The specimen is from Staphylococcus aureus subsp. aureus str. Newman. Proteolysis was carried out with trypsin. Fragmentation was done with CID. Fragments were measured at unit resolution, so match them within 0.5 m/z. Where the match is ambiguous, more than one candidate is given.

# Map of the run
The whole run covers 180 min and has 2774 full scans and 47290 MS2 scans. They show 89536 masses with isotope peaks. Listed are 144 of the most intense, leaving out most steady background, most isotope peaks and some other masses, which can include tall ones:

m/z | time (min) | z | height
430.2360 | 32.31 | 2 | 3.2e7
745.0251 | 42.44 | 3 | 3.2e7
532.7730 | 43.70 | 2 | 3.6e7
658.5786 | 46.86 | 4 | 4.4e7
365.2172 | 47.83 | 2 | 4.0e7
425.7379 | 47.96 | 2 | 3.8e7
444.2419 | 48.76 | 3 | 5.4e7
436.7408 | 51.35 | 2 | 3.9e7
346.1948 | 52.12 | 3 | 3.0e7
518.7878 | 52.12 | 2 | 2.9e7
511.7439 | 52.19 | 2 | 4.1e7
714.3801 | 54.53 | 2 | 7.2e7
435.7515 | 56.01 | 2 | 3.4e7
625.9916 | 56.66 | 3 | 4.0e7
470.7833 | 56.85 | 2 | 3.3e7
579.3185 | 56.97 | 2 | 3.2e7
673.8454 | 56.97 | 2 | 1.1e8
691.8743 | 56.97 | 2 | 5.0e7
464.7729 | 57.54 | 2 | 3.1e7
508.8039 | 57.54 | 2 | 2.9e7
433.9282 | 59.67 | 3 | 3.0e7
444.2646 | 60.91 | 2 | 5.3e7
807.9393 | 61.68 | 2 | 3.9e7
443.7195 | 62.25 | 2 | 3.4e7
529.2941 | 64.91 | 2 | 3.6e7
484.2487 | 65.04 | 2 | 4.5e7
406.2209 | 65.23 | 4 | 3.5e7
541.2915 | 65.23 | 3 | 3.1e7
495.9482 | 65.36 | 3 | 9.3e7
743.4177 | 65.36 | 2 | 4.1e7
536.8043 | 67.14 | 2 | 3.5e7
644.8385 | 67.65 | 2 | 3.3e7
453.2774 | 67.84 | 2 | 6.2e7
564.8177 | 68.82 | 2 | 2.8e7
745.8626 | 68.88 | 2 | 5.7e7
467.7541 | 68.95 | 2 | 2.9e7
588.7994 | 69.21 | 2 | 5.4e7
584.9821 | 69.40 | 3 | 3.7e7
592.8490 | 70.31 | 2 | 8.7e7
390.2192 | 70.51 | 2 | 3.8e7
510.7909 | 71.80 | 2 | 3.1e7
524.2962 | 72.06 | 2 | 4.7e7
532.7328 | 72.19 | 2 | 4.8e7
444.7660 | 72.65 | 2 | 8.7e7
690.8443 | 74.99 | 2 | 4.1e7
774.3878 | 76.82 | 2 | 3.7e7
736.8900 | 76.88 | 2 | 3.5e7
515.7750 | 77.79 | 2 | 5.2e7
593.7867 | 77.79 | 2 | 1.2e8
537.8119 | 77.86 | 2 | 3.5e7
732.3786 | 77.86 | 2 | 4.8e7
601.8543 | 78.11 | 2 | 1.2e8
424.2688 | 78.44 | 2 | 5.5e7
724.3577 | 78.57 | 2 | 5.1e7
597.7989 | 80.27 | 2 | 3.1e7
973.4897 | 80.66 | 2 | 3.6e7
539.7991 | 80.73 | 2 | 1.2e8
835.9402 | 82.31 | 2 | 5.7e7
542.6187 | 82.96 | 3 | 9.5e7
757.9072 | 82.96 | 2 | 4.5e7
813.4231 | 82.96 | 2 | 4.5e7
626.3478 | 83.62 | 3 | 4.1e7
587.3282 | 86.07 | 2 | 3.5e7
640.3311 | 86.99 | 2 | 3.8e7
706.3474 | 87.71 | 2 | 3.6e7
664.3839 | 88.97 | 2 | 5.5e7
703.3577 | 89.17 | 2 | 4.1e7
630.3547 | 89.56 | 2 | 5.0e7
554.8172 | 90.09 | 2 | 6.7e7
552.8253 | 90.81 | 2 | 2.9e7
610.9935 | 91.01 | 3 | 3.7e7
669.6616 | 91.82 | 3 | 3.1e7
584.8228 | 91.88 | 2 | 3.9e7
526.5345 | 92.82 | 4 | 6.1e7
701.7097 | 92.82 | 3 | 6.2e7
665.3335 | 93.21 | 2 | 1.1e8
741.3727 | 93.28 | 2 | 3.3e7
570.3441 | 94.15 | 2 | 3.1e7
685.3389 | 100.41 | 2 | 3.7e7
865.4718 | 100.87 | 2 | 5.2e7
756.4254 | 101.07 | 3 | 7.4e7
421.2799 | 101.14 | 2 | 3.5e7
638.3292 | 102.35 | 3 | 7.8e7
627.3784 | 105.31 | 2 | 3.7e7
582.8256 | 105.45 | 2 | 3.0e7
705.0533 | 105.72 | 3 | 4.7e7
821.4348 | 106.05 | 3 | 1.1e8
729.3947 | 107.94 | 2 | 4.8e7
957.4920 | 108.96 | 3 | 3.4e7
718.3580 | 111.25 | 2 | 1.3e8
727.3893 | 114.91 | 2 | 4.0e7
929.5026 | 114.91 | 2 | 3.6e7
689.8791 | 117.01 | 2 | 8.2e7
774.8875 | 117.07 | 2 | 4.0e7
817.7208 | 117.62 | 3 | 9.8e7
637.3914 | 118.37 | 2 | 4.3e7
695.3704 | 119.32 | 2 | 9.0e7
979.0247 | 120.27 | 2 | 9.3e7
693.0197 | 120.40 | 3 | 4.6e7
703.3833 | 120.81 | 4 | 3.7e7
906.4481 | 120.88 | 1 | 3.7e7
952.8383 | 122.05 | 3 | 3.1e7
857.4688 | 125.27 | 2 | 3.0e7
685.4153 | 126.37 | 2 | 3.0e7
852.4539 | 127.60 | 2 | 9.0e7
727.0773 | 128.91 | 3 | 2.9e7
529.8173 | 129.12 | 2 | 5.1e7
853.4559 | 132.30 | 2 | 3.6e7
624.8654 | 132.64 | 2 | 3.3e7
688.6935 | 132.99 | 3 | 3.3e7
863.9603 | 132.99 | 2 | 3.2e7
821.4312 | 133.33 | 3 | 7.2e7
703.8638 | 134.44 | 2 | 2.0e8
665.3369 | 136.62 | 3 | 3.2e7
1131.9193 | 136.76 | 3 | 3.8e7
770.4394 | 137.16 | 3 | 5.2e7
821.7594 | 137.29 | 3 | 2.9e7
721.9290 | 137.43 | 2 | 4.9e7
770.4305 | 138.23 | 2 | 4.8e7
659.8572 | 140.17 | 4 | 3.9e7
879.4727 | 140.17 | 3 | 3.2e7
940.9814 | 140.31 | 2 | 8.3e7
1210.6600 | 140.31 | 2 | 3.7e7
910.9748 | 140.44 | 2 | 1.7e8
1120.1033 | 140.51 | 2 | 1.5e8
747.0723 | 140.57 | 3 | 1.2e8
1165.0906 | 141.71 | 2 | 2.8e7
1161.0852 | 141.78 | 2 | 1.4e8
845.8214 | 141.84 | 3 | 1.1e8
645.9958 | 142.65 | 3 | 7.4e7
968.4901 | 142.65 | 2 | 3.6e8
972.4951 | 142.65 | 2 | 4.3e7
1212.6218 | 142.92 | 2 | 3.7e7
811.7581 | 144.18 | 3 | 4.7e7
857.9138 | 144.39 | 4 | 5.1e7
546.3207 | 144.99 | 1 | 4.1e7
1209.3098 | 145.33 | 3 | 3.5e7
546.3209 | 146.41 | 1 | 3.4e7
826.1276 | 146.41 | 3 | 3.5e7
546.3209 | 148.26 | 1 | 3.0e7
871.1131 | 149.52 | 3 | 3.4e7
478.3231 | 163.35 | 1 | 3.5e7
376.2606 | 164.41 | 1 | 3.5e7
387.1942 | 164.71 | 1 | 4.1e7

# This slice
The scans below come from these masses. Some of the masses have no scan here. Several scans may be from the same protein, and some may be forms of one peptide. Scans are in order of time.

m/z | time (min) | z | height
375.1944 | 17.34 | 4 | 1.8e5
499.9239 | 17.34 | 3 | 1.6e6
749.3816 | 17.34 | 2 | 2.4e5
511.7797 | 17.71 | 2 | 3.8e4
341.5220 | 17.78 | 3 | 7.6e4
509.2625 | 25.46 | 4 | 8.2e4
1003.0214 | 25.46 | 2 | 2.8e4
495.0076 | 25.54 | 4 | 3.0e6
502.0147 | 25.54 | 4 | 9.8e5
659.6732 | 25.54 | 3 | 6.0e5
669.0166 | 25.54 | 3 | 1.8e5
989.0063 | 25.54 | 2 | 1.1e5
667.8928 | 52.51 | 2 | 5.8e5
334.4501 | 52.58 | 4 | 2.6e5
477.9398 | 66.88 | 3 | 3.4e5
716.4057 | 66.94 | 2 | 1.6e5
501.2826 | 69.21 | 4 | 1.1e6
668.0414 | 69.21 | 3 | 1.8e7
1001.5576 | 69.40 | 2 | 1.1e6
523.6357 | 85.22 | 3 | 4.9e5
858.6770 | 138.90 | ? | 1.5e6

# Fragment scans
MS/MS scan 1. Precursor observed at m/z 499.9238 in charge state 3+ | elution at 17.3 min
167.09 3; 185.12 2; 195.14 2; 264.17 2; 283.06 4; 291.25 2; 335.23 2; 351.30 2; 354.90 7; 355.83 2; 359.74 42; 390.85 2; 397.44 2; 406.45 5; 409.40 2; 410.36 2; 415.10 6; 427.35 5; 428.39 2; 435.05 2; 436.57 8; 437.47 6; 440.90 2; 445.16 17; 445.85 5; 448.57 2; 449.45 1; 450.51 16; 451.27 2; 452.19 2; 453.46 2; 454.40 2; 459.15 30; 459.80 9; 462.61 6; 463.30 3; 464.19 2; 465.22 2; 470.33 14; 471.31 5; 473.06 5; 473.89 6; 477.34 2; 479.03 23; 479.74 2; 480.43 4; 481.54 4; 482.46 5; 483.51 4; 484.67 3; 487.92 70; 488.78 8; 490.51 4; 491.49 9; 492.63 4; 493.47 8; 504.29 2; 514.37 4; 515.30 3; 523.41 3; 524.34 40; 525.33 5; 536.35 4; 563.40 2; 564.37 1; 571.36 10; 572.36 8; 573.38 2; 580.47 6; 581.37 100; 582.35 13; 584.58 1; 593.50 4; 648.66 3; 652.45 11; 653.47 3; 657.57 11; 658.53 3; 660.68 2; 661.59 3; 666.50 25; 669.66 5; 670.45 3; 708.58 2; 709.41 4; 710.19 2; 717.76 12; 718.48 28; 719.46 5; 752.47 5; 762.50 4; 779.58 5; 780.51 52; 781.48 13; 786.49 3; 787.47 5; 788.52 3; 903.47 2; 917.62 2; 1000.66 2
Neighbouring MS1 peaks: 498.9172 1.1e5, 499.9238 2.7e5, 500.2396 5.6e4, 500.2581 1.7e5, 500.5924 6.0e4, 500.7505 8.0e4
Leading candidate: R(+10)PYAPGQHGPNQR(+10) (very strong)
What each peak is: 185.12 is y1 | 359.74 is y6++ | 450.51 is b8-H2O++ | 459.15 is b8++ | 470.33 is a4 | 479.03 is b9-H2O++ | 487.92 is b9++ | 524.34 is y4 | 525.33 is y4 iso1 | 581.37 is y5 | 582.35 is y5 iso1 | 593.50 is b11++ | 652.45 is b6 | 653.47 is b6 iso1 | 657.57 is b12++ | 666.50 is y12++ | 718.48 is y6 | 719.46 is y6 iso1 | 762.50 is b7-H2O | 780.51 is b7 | 781.48 is b7 iso1 | 1000.66 is y9

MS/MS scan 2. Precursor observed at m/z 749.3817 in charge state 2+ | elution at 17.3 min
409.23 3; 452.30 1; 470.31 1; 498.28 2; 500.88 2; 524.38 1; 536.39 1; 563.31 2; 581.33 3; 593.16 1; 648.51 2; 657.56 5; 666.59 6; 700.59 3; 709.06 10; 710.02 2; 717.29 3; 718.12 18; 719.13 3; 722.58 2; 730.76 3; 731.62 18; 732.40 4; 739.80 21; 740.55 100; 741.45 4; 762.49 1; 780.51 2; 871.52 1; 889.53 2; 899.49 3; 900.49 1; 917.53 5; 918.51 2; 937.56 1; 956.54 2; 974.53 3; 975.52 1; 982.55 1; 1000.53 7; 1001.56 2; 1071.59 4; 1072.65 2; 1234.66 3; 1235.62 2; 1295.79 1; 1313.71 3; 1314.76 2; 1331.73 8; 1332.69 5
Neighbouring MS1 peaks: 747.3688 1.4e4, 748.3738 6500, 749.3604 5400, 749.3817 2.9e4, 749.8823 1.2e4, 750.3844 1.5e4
Same neutral mass as scan 1, in a different charge state and at about the same time. Recurring here: that scan's b7, y4, y5, y9 and y12++.
Leading candidate: R(+10)PYAPGQHGPNQR(+10) (very strong)
What each peak is: 498.28 is b4 | 500.88 is y9++ | 524.38 is y4 | 563.31 is y5-H2O | 581.33 is y5 | 666.59 is y12++ | 740.55 is precursor-H2O++ | 762.49 is b7-H2O | 780.51 is b7 | 889.53 is a8 | 899.49 is b8-H2O | 917.53 is b8 | 918.51 is b8 iso1 | 956.54 is b9-H2O | 974.53 is b9 | 975.52 is b9 iso1 | 1000.53 is y9 | 1001.56 is y9 iso1 | 1234.66 is y11 | 1235.62 is y11 iso1 | 1313.71 is b12 | 1331.73 is y12 | 1332.69 is y12 iso1

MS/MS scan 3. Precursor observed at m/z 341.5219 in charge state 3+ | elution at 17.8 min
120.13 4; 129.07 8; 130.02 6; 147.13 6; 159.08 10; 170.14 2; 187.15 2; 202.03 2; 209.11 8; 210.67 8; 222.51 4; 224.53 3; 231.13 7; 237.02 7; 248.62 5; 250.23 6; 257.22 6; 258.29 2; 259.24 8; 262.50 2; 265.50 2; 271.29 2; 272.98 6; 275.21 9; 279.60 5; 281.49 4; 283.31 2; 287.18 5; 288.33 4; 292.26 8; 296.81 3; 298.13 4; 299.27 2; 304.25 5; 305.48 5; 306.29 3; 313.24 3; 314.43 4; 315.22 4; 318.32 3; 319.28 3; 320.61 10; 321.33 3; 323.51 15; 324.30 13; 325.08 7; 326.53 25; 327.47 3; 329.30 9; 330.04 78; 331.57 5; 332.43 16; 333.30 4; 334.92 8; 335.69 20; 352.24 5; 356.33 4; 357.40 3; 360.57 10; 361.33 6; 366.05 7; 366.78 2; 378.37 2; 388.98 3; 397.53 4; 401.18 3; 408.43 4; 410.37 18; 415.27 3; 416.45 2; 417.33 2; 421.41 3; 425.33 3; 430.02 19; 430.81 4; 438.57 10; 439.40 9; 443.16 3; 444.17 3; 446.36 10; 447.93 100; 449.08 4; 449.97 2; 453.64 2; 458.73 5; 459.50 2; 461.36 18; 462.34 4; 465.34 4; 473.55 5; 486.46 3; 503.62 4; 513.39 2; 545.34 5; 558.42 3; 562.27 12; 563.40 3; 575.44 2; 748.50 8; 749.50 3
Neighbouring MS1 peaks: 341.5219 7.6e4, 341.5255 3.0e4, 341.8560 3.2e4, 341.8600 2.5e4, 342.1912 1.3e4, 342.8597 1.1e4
Leading candidate: FRGSNWKK (strong)
What each peak is: 147.13 is y1 | 159.08 is imm. W | 275.21 is y2 | 304.25 is b2 | 335.69 is precursor-H2O+++ | 360.57 is y6++ | 438.57 is y7++ or b7++ | 447.93 is b4 | 449.08 is b4 iso1 | 461.36 is y3 | 462.34 is y3 iso1 | 562.27 is b5 | 563.40 is b5 iso1

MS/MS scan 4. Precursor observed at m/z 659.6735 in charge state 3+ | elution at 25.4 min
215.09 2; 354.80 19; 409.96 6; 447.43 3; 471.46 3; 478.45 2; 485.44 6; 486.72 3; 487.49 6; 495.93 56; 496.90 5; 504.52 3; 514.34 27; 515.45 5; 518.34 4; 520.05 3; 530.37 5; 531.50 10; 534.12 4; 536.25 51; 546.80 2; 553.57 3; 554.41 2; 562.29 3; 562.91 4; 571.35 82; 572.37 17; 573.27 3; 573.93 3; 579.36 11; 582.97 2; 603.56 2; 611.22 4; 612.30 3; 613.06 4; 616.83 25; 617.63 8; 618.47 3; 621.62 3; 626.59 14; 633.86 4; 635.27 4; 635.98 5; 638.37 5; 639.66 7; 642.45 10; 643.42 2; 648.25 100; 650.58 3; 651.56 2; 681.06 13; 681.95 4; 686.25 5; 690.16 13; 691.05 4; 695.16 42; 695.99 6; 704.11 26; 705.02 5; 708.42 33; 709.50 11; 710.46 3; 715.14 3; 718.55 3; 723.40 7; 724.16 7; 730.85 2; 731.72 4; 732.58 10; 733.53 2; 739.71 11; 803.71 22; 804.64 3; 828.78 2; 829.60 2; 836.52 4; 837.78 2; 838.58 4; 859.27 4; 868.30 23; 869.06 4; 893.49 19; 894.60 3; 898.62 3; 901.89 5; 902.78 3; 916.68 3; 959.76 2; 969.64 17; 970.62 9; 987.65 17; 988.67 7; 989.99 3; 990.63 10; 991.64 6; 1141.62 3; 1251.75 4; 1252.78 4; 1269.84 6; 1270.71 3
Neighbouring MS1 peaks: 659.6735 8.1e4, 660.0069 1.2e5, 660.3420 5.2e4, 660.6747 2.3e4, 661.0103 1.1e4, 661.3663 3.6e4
Leading candidate: ELEKRPYAPGQHGPNQR (very strong)
What each peak is: 354.80 is y6++ or y10+++ | 447.43 is y8++ | 495.93 is y9++ | 514.34 is y4 | 515.45 is y4 iso1 | 531.50 is y10++ | 536.25 is y14+++ | 571.35 is y5 | 572.37 is y5 iso1 | 579.36 is y15+++ | 616.83 is y16+++ | 626.59 is b11-H2O++ | 695.16 is b12-H2O++ | 704.11 is b12++ | 708.42 is y6 | 709.50 is y6 iso1 | 732.58 is b13++ | 739.71 is y13++ | 803.71 is y14++ | 836.52 is y7 | 868.30 is y15++ | 893.49 is y8 | 894.60 is y8 iso1 | 969.64 is b8-H2O | 970.62 is b8-H2O iso1 | 987.65 is b8 | 988.67 is b8 iso1 | 990.63 is y9 | 991.64 is y9 iso1 | 1141.62 is b10 | 1251.75 is b11-H2O | 1269.84 is b11 | 1270.71 is b11 iso1

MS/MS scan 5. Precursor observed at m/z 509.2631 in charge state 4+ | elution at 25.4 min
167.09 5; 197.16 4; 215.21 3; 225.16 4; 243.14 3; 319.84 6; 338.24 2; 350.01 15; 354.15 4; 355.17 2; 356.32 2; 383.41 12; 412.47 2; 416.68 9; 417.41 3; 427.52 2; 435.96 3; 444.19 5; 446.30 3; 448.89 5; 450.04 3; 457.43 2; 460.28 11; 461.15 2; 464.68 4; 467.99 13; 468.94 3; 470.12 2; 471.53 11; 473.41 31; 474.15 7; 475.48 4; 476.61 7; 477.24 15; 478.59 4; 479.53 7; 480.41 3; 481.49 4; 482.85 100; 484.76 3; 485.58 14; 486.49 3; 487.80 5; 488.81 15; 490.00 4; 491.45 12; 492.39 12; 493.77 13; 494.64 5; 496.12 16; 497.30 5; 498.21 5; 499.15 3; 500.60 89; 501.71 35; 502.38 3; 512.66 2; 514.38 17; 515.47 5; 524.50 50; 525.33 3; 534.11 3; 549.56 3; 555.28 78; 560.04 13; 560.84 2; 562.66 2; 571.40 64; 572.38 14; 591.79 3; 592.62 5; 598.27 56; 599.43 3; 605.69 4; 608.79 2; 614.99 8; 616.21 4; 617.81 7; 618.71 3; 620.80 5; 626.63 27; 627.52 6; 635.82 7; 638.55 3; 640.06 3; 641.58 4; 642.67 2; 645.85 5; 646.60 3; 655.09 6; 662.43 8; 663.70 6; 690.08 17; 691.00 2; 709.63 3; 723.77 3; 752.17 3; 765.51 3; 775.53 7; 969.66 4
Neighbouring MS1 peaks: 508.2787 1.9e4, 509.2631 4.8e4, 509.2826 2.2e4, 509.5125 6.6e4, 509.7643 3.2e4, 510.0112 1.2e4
Relative to scan 4, this peptide measures about 57.02 Da heavier. The peaks in common include scan 4's y4 and y5. Moved by the same mass, divided by the ion's charge: that scan's y6 to 765.51, y9++ to 524.50, y10++ to 560.04, y14+++ to 555.28, y15+++ to 598.27.
Leading candidate: ELEKRPYAPGQH(cam)GPNQR (moderate)
What each peak is: 243.14 is b2 | 350.01 is y9+++ | 383.41 is y6++ | 417.41 is y3 | 460.28 is y12+++ | 485.58 is b8-H2O++ | 488.81 is b12+++ | 500.60 is b4 | 501.71 is b4 iso1 | 514.38 is y4 | 515.47 is y4 iso1 | 524.50 is y9++ | 555.28 is y14+++ | 560.04 is y10++ | 571.40 is y5 | 572.38 is y5 iso1 | 598.27 is y15+++ | 626.63 is b11-H2O++ | 690.08 is y12++ | 765.51 is y6

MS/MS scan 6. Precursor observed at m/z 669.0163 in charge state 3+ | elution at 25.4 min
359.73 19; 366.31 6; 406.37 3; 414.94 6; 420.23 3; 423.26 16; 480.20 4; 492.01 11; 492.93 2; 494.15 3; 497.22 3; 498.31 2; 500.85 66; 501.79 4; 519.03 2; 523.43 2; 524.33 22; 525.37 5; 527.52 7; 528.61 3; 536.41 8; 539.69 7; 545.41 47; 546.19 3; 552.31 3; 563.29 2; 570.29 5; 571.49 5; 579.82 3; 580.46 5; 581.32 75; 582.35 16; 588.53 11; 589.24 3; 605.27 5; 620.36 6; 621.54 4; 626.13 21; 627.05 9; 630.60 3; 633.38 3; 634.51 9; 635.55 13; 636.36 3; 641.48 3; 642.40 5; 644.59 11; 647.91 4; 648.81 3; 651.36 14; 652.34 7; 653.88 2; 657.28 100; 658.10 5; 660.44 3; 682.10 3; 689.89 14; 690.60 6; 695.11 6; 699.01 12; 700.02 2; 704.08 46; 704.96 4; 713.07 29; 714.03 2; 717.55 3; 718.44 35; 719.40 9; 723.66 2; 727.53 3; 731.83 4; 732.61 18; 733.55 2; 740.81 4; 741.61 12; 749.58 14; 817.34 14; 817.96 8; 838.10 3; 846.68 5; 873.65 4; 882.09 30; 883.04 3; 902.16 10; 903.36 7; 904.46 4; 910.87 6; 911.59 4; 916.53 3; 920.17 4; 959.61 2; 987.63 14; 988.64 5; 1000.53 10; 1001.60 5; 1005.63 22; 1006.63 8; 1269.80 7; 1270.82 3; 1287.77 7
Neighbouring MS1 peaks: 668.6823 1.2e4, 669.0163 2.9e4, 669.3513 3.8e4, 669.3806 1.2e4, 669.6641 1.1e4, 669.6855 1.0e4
Compared with scan 4, this peptide measures about 28.03 Da heavier. Shifted by that mass, divided by the ion's charge: scan 4's y14++ to 817.34, y14+++ to 545.41, y15++ to 882.09, y15+++ to 588.53, y16+++ to 626.13.
Leading candidate: ELEK(+8)R(+10)PYAPGQHGPNQR(+10) (very strong)
What each peak is: 359.73 is y6++ | 500.85 is y9++ | 524.33 is y4 | 525.37 is y4 iso1 | 545.41 is y14+++ | 581.32 is y5 | 582.35 is y5 iso1 | 588.53 is y15+++ | 626.13 is y16+++ | 635.55 is b11-H2O++ | 644.59 is b11++ | 657.28 is b5-NH3 or y12-H2O++ | 704.08 is b12-H2O++ | 713.07 is b12++ | 718.44 is y6 | 719.40 is y6 iso1 | 732.61 is b13-H2O++ | 741.61 is b13++ | 749.58 is y13++ | 817.34 is y14++ | 882.09 is y15++ | 902.16 is b16-H2O++ | 987.63 is b8-H2O | 988.64 is b8-H2O iso1 | 1000.53 is y9 | 1001.60 is y9 iso1 | 1005.63 is b8 | 1006.63 is b8 iso1 | 1287.77 is b11

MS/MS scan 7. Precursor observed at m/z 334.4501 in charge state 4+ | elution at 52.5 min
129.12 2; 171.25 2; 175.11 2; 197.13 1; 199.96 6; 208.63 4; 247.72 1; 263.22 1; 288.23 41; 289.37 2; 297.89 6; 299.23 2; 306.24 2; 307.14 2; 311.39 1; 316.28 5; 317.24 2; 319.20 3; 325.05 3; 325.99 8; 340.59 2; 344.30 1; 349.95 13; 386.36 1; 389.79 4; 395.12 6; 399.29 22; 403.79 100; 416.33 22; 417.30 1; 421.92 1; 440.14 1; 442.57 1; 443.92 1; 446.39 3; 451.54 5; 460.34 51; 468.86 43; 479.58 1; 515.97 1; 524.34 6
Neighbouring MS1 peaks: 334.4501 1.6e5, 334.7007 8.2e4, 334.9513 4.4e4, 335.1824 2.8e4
Leading candidate: KKLSEYGLQLR (very strong)
What each peak is: 175.11 is y1 | 288.23 is y2 | 349.95 is b9+++ | 399.29 is y3-NH3 | 403.79 is b7++ | 416.33 is y3 | 417.30 is y3 iso1 | 460.34 is b8++ | 524.34 is b9++

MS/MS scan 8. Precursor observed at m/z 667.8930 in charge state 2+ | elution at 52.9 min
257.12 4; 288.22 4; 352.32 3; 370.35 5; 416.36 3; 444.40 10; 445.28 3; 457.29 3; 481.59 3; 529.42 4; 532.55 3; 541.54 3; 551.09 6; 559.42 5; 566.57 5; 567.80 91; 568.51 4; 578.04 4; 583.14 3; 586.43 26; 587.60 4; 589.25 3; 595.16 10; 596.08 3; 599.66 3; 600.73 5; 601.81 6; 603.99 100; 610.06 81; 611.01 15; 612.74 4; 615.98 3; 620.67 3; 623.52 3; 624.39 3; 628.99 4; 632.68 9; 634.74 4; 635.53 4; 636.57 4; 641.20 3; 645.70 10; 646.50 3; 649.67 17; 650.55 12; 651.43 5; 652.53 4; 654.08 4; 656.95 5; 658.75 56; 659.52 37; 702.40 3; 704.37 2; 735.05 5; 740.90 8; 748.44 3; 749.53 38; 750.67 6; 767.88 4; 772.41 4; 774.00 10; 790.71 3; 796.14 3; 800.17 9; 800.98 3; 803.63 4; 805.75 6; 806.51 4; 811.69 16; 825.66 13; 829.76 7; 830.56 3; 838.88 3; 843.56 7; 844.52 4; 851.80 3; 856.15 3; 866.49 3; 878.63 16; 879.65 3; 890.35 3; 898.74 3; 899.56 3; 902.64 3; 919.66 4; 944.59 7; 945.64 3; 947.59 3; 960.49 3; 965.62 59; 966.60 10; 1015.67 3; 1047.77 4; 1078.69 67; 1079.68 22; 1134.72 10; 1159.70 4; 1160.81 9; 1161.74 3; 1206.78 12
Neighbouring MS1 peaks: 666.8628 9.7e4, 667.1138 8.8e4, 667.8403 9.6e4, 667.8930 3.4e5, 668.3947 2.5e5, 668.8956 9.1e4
Leading candidate: KKLSEYGLQLR (very strong)
What each peak is: 288.22 is y2 | 352.32 is b3-H2O | 370.35 is b3 | 416.36 is y3 | 529.42 is y4 | 586.43 is y5 or b5 | 595.16 is y10-H2O++ | 603.99 is y10++ | 658.75 is precursor-H2O++ | 749.53 is y6 | 750.67 is y6 iso1 | 878.63 is y7 | 879.65 is y7 iso1 | 902.64 is b8-NH3 | 919.66 is b8 | 947.59 is y8-H2O | 965.62 is y8 | 966.60 is y8 iso1 | 1047.77 is b9 | 1078.69 is y9 | 1079.68 is y9 iso1 | 1160.81 is b10 | 1161.74 is b10 iso1 | 1206.78 is y10

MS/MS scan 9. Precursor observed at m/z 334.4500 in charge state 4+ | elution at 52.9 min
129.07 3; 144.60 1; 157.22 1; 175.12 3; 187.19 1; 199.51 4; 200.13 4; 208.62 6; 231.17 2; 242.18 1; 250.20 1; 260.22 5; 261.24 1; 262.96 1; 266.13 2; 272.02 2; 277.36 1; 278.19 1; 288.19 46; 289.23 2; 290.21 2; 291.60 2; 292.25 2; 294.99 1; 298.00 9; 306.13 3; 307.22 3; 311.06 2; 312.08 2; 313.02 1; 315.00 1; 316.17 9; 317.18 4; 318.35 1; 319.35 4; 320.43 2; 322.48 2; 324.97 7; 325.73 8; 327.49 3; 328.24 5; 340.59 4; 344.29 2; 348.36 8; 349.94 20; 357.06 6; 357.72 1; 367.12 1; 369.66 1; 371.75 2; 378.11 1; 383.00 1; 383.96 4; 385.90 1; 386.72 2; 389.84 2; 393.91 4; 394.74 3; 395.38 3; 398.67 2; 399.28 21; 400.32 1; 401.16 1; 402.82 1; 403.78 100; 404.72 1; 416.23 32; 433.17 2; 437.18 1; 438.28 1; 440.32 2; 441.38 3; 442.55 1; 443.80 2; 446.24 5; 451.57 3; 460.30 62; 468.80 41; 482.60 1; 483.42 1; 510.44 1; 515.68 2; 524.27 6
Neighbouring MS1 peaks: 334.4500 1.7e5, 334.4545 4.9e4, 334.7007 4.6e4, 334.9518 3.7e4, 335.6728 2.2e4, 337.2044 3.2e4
The same precursor as scan 7 and at about the same time. Recurring here: that scan's b7++, b8++, b9+++, y1, y2 and y3.
Leading candidate: KKLSEYGLQLR (very strong)
What each peak is: 175.12 is y1 | 288.19 is y2 | 349.94 is b9+++ | 399.28 is y3-NH3 | 400.32 is y3-NH3 iso1 | 403.78 is b7++ | 416.23 is y3 | 460.30 is b8++

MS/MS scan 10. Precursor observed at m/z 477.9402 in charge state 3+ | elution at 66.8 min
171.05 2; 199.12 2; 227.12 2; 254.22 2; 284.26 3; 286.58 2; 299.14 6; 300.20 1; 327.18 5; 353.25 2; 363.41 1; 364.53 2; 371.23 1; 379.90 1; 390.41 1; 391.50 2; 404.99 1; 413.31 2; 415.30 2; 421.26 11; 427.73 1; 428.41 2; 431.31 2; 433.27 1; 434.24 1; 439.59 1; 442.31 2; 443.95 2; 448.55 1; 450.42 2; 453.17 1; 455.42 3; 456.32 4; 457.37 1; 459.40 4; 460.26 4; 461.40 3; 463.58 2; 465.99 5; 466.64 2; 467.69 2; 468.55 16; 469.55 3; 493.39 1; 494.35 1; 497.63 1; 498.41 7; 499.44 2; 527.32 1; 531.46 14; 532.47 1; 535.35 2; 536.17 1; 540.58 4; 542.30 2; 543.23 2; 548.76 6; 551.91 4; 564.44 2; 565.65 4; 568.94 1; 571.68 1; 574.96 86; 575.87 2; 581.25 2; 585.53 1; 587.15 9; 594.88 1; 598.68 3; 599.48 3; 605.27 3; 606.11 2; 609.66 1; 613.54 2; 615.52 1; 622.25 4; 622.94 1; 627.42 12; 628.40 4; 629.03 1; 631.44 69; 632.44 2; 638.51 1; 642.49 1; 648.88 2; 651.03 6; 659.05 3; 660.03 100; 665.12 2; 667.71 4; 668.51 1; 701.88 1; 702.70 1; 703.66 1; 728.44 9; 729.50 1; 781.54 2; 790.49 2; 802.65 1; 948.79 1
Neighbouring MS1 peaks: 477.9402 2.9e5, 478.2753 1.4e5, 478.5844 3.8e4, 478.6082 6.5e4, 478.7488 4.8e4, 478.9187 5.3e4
Leading candidate: LGISLSGTGKELEK (very strong)
What each peak is: 171.05 is b2 | 284.26 is b3 | 353.25 is b4-H2O | 421.26 is y12+++ | 431.31 is y8++ | 531.46 is y10++ | 574.96 is y11++ | 631.44 is y12++ | 660.03 is y13++

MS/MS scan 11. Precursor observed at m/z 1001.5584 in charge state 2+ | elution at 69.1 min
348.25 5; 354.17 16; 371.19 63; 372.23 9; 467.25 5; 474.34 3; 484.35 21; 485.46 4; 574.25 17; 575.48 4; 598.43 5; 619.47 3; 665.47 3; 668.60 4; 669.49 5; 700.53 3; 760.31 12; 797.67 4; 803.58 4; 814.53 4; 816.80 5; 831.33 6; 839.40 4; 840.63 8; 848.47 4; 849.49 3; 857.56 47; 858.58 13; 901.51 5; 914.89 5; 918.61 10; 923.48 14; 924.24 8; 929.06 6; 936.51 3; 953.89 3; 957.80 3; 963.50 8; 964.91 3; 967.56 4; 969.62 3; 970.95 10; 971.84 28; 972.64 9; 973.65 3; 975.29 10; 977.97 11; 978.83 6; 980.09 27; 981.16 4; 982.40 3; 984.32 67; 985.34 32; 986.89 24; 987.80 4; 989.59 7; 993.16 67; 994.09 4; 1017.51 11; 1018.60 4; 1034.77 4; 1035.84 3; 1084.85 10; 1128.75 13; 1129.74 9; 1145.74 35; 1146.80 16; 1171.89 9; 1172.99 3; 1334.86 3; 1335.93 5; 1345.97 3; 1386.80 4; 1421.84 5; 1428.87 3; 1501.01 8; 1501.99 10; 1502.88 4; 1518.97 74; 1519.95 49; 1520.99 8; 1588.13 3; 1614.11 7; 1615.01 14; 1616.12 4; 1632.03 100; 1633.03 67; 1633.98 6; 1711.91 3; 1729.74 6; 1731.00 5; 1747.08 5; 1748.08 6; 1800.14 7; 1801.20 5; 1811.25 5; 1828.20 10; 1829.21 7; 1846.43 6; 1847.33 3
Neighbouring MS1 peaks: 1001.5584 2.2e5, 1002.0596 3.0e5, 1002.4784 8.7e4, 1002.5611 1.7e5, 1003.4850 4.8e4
Leading candidate: RVDIPSYSVKPGQTISVR (very strong)
What each peak is: 354.17 is b3-NH3 | 371.19 is b3 | 372.23 is b3 iso1 | 467.25 is b4-NH3 | 474.34 is y4 | 484.35 is b4 | 485.46 is b4 iso1 | 760.31 is y7 or y14++ | 803.58 is a7 | 814.53 is b7-NH3 | 831.33 is b7 | 840.63 is y8-NH3 | 857.56 is y8 | 858.58 is y8 iso1 | 901.51 is b8-NH3 | 918.61 is b8 | 923.48 is y17++ | 967.56 is y9-H2O | 989.59 is a9 | 1017.51 is b9 | 1018.60 is b9 iso1 | 1084.85 is y10 | 1128.75 is b10-NH3 | 1129.74 is b10-NH3 iso1 | 1145.74 is b10 | 1146.80 is b10 iso1 | 1171.89 is y11 | 1172.99 is y11 iso1 | 1334.86 is y12 | 1421.84 is y13 | 1501.01 is y14-H2O or a14 | 1501.99 is y14-NH3 | 1502.88 is y14-NH3 iso1 | 1518.97 is y14 | 1519.95 is y14 iso1 | 1615.01 is y15-NH3 | 1616.12 is y15-NH3 iso1 | 1632.03 is y15 | 1633.03 is y15 iso1 | 1711.91 is b16-NH3 | 1747.08 is y16 | 1748.08 is y16 iso1 | 1828.20 is b17 | 1829.21 is b17 iso1

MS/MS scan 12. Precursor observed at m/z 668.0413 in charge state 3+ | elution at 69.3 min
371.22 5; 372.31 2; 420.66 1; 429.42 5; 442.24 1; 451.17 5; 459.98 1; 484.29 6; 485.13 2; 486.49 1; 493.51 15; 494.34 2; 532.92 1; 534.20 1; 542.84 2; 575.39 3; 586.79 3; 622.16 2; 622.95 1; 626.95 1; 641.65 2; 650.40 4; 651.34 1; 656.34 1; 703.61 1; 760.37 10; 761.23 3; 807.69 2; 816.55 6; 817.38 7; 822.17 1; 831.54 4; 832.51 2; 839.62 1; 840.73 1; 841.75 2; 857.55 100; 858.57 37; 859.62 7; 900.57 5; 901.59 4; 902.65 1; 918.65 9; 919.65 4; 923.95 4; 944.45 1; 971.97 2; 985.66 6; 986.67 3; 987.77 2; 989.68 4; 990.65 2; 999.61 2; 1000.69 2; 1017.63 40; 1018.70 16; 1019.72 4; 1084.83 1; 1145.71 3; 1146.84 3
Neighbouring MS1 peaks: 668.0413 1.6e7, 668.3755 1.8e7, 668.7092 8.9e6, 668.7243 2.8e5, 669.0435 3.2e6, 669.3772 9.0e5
The same neutral mass as scan 11, at another charge and at about the same time. Shared peaks include scan 11's b3, b7, b8, b9, b10 and y8.
Leading candidate: RVDIPSYSVKPGQTISVR (very strong)
What each peak is: 371.22 is b3 | 372.31 is b3 iso1 | 429.42 is y8++ | 493.51 is y9++ | 575.39 is y5 | 622.16 is b11++ | 760.37 is y7 or y14++ | 816.55 is y15++ | 831.54 is b7 | 832.51 is b7 iso1 | 857.55 is y8 | 858.57 is y8 iso1 | 900.57 is b8-H2O | 918.65 is b8 | 919.65 is b8 iso1 | 985.66 is y9 | 986.67 is y9 iso1 | 999.61 is b9-H2O | 1017.63 is b9 | 1018.70 is b9 iso1 | 1145.71 is b10 | 1146.84 is b10 iso1

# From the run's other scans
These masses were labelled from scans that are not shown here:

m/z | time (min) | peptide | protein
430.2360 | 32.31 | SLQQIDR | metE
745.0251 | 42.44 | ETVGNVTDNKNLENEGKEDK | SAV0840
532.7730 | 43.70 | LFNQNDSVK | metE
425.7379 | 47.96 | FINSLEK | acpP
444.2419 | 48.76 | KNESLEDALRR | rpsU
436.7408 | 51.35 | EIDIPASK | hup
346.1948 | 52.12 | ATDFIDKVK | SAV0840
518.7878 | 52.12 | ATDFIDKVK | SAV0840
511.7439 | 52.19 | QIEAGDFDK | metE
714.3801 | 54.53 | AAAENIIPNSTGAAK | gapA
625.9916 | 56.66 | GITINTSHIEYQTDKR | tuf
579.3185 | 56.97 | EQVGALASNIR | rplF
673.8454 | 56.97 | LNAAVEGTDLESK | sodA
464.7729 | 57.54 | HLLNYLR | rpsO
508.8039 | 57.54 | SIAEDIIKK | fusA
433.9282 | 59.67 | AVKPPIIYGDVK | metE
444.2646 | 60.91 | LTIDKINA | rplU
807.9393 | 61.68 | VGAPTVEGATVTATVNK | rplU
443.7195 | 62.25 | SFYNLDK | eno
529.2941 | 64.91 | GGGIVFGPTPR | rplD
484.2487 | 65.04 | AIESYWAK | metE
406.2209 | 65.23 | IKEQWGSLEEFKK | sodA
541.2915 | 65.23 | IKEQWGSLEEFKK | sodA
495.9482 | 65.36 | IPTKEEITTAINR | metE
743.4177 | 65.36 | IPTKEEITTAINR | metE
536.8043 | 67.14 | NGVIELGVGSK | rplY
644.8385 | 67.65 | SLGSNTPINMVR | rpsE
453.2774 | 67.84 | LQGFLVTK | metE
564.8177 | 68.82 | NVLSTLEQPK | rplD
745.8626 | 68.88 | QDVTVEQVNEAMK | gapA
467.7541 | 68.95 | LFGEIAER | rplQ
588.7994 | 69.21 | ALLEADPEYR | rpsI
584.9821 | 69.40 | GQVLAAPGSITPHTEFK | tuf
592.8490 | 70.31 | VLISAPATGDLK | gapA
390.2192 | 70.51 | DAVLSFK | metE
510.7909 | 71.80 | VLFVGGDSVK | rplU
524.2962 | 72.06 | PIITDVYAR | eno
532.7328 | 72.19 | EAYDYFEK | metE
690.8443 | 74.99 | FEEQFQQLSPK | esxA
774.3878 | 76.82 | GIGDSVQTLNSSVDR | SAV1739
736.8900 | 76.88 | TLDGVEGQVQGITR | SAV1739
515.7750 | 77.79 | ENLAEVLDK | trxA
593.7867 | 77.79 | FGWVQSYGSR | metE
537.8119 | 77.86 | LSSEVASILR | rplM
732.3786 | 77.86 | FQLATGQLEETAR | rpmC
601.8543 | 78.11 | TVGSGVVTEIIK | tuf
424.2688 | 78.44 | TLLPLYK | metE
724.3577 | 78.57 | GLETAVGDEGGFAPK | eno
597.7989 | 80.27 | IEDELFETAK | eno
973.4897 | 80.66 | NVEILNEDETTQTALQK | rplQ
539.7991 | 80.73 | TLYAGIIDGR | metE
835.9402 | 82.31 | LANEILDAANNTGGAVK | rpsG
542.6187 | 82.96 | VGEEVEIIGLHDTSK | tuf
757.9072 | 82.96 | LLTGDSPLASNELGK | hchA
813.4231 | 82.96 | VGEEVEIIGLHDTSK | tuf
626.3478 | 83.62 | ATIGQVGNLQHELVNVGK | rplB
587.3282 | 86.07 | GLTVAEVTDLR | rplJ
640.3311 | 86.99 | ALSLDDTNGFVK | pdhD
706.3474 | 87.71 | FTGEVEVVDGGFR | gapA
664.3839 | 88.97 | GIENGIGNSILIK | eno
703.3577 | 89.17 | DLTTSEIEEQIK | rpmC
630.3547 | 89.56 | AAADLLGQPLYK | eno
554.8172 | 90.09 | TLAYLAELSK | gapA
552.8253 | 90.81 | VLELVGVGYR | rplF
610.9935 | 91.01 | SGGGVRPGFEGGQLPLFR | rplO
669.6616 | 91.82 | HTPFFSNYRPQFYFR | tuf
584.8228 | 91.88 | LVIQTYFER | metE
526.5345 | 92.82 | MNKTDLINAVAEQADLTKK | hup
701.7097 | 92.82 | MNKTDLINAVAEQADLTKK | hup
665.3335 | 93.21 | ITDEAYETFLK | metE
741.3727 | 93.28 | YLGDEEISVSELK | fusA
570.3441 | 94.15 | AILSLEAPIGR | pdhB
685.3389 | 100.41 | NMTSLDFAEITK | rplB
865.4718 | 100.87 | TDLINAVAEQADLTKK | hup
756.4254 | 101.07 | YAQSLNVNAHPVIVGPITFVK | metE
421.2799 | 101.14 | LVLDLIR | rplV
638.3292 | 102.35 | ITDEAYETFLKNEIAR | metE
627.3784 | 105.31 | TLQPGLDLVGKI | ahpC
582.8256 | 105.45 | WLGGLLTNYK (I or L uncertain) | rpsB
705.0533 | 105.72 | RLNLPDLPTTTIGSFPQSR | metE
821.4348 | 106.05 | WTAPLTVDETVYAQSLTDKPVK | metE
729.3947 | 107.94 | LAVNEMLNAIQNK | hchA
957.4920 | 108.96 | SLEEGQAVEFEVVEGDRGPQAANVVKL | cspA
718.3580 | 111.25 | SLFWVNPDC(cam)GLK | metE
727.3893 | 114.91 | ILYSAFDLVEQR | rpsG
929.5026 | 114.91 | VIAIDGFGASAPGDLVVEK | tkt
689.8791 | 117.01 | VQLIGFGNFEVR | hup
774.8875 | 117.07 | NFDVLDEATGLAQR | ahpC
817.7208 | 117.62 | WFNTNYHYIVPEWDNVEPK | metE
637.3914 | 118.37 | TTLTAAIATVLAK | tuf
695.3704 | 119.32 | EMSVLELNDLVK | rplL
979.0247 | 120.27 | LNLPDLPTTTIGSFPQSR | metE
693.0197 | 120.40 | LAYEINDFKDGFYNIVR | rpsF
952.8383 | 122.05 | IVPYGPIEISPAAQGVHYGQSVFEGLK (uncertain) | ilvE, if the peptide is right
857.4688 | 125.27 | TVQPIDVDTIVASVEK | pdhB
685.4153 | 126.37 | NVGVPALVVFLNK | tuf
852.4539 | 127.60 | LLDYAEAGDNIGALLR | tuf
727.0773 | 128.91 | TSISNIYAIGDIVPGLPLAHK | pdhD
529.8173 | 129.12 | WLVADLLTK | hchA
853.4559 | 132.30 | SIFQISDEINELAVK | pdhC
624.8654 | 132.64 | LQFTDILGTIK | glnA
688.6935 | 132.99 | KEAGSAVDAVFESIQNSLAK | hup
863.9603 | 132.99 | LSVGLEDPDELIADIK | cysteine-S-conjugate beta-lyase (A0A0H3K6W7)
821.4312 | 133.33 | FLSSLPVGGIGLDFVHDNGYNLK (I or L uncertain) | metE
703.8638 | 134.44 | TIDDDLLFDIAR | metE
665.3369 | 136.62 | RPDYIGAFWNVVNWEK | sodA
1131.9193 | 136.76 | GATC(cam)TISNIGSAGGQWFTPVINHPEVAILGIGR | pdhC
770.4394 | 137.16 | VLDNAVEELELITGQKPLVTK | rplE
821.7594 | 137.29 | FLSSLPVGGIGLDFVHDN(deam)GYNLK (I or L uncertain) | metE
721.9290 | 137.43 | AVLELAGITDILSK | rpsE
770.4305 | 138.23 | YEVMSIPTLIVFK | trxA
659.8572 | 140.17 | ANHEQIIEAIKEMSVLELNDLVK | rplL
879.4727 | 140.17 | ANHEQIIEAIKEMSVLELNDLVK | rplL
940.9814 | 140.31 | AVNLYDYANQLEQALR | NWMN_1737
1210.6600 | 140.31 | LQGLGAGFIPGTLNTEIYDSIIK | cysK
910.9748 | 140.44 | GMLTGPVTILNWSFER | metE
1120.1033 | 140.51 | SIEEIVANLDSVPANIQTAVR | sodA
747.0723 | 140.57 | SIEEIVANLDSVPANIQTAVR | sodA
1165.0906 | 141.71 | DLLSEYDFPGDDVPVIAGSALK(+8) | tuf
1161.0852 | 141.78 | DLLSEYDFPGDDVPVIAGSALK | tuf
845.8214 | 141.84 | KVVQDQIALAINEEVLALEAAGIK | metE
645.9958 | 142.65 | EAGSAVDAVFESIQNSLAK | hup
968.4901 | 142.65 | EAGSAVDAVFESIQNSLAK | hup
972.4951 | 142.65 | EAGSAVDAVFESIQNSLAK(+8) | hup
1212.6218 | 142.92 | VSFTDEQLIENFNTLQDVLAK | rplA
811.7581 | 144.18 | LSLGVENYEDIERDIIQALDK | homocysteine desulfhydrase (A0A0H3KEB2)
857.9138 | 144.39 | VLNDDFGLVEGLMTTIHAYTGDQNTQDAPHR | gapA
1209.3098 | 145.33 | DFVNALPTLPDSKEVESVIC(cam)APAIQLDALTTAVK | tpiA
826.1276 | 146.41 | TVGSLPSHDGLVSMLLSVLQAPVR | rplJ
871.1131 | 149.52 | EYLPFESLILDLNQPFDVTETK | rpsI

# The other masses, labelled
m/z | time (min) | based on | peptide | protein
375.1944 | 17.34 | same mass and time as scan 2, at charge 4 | R(+10)PYAPGQHGPNQR(+10) | rpsD
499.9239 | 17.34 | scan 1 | R(+10)PYAPGQHGPNQR(+10) | rpsD
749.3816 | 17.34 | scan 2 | R(+10)PYAPGQHGPNQR(+10) | rpsD
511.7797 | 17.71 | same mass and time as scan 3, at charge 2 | FRGSNWKK | rpsD
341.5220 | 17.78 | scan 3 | FRGSNWKK | rpsD
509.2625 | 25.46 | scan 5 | ELEKRPYAPGQH(cam)GPNQR (uncertain) | rpsD, if the peptide is right
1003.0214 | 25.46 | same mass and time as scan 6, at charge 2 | ELEK(+8)R(+10)PYAPGQHGPNQR(+10) | rpsD
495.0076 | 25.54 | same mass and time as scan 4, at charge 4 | ELEKRPYAPGQHGPNQR | rpsD
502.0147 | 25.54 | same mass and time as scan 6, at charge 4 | ELEK(+8)R(+10)PYAPGQHGPNQR(+10) | rpsD
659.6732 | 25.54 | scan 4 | ELEKRPYAPGQHGPNQR | rpsD
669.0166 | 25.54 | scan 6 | ELEK(+8)R(+10)PYAPGQHGPNQR(+10) | rpsD
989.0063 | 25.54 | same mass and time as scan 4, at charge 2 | ELEKRPYAPGQHGPNQR | rpsD
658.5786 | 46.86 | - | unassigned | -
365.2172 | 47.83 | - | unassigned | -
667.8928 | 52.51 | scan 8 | KKLSEYGLQLR | rpsD
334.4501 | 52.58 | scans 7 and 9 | KKLSEYGLQLR | rpsD
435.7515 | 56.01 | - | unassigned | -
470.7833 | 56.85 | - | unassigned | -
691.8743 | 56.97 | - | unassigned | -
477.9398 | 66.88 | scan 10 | LGISLSGTGKELEK | rpsD
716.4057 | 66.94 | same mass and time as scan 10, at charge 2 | LGISLSGTGKELEK | rpsD
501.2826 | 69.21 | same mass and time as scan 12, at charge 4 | RVDIPSYSVKPGQTISVR | rpsD
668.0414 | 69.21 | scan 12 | RVDIPSYSVKPGQTISVR | rpsD
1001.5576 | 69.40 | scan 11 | RVDIPSYSVKPGQTISVR | rpsD
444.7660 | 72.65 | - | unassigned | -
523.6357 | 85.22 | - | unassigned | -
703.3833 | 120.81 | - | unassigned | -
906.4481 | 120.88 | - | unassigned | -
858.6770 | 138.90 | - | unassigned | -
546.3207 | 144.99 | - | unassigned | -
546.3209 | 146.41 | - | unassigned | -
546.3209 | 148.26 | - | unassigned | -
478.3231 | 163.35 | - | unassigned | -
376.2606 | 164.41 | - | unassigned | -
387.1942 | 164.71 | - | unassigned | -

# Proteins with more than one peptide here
- Scans 1, 2, 3, 4, 6, 7, 8, 9, 10, 11 and 12: 6 peptides of Small ribosomal subunit protein uS4 (rpsD, A6QHQ3). These scans cover residues 4-11, 15-52 and 125-142 of its 200 residues. Scan 5 may belong here too.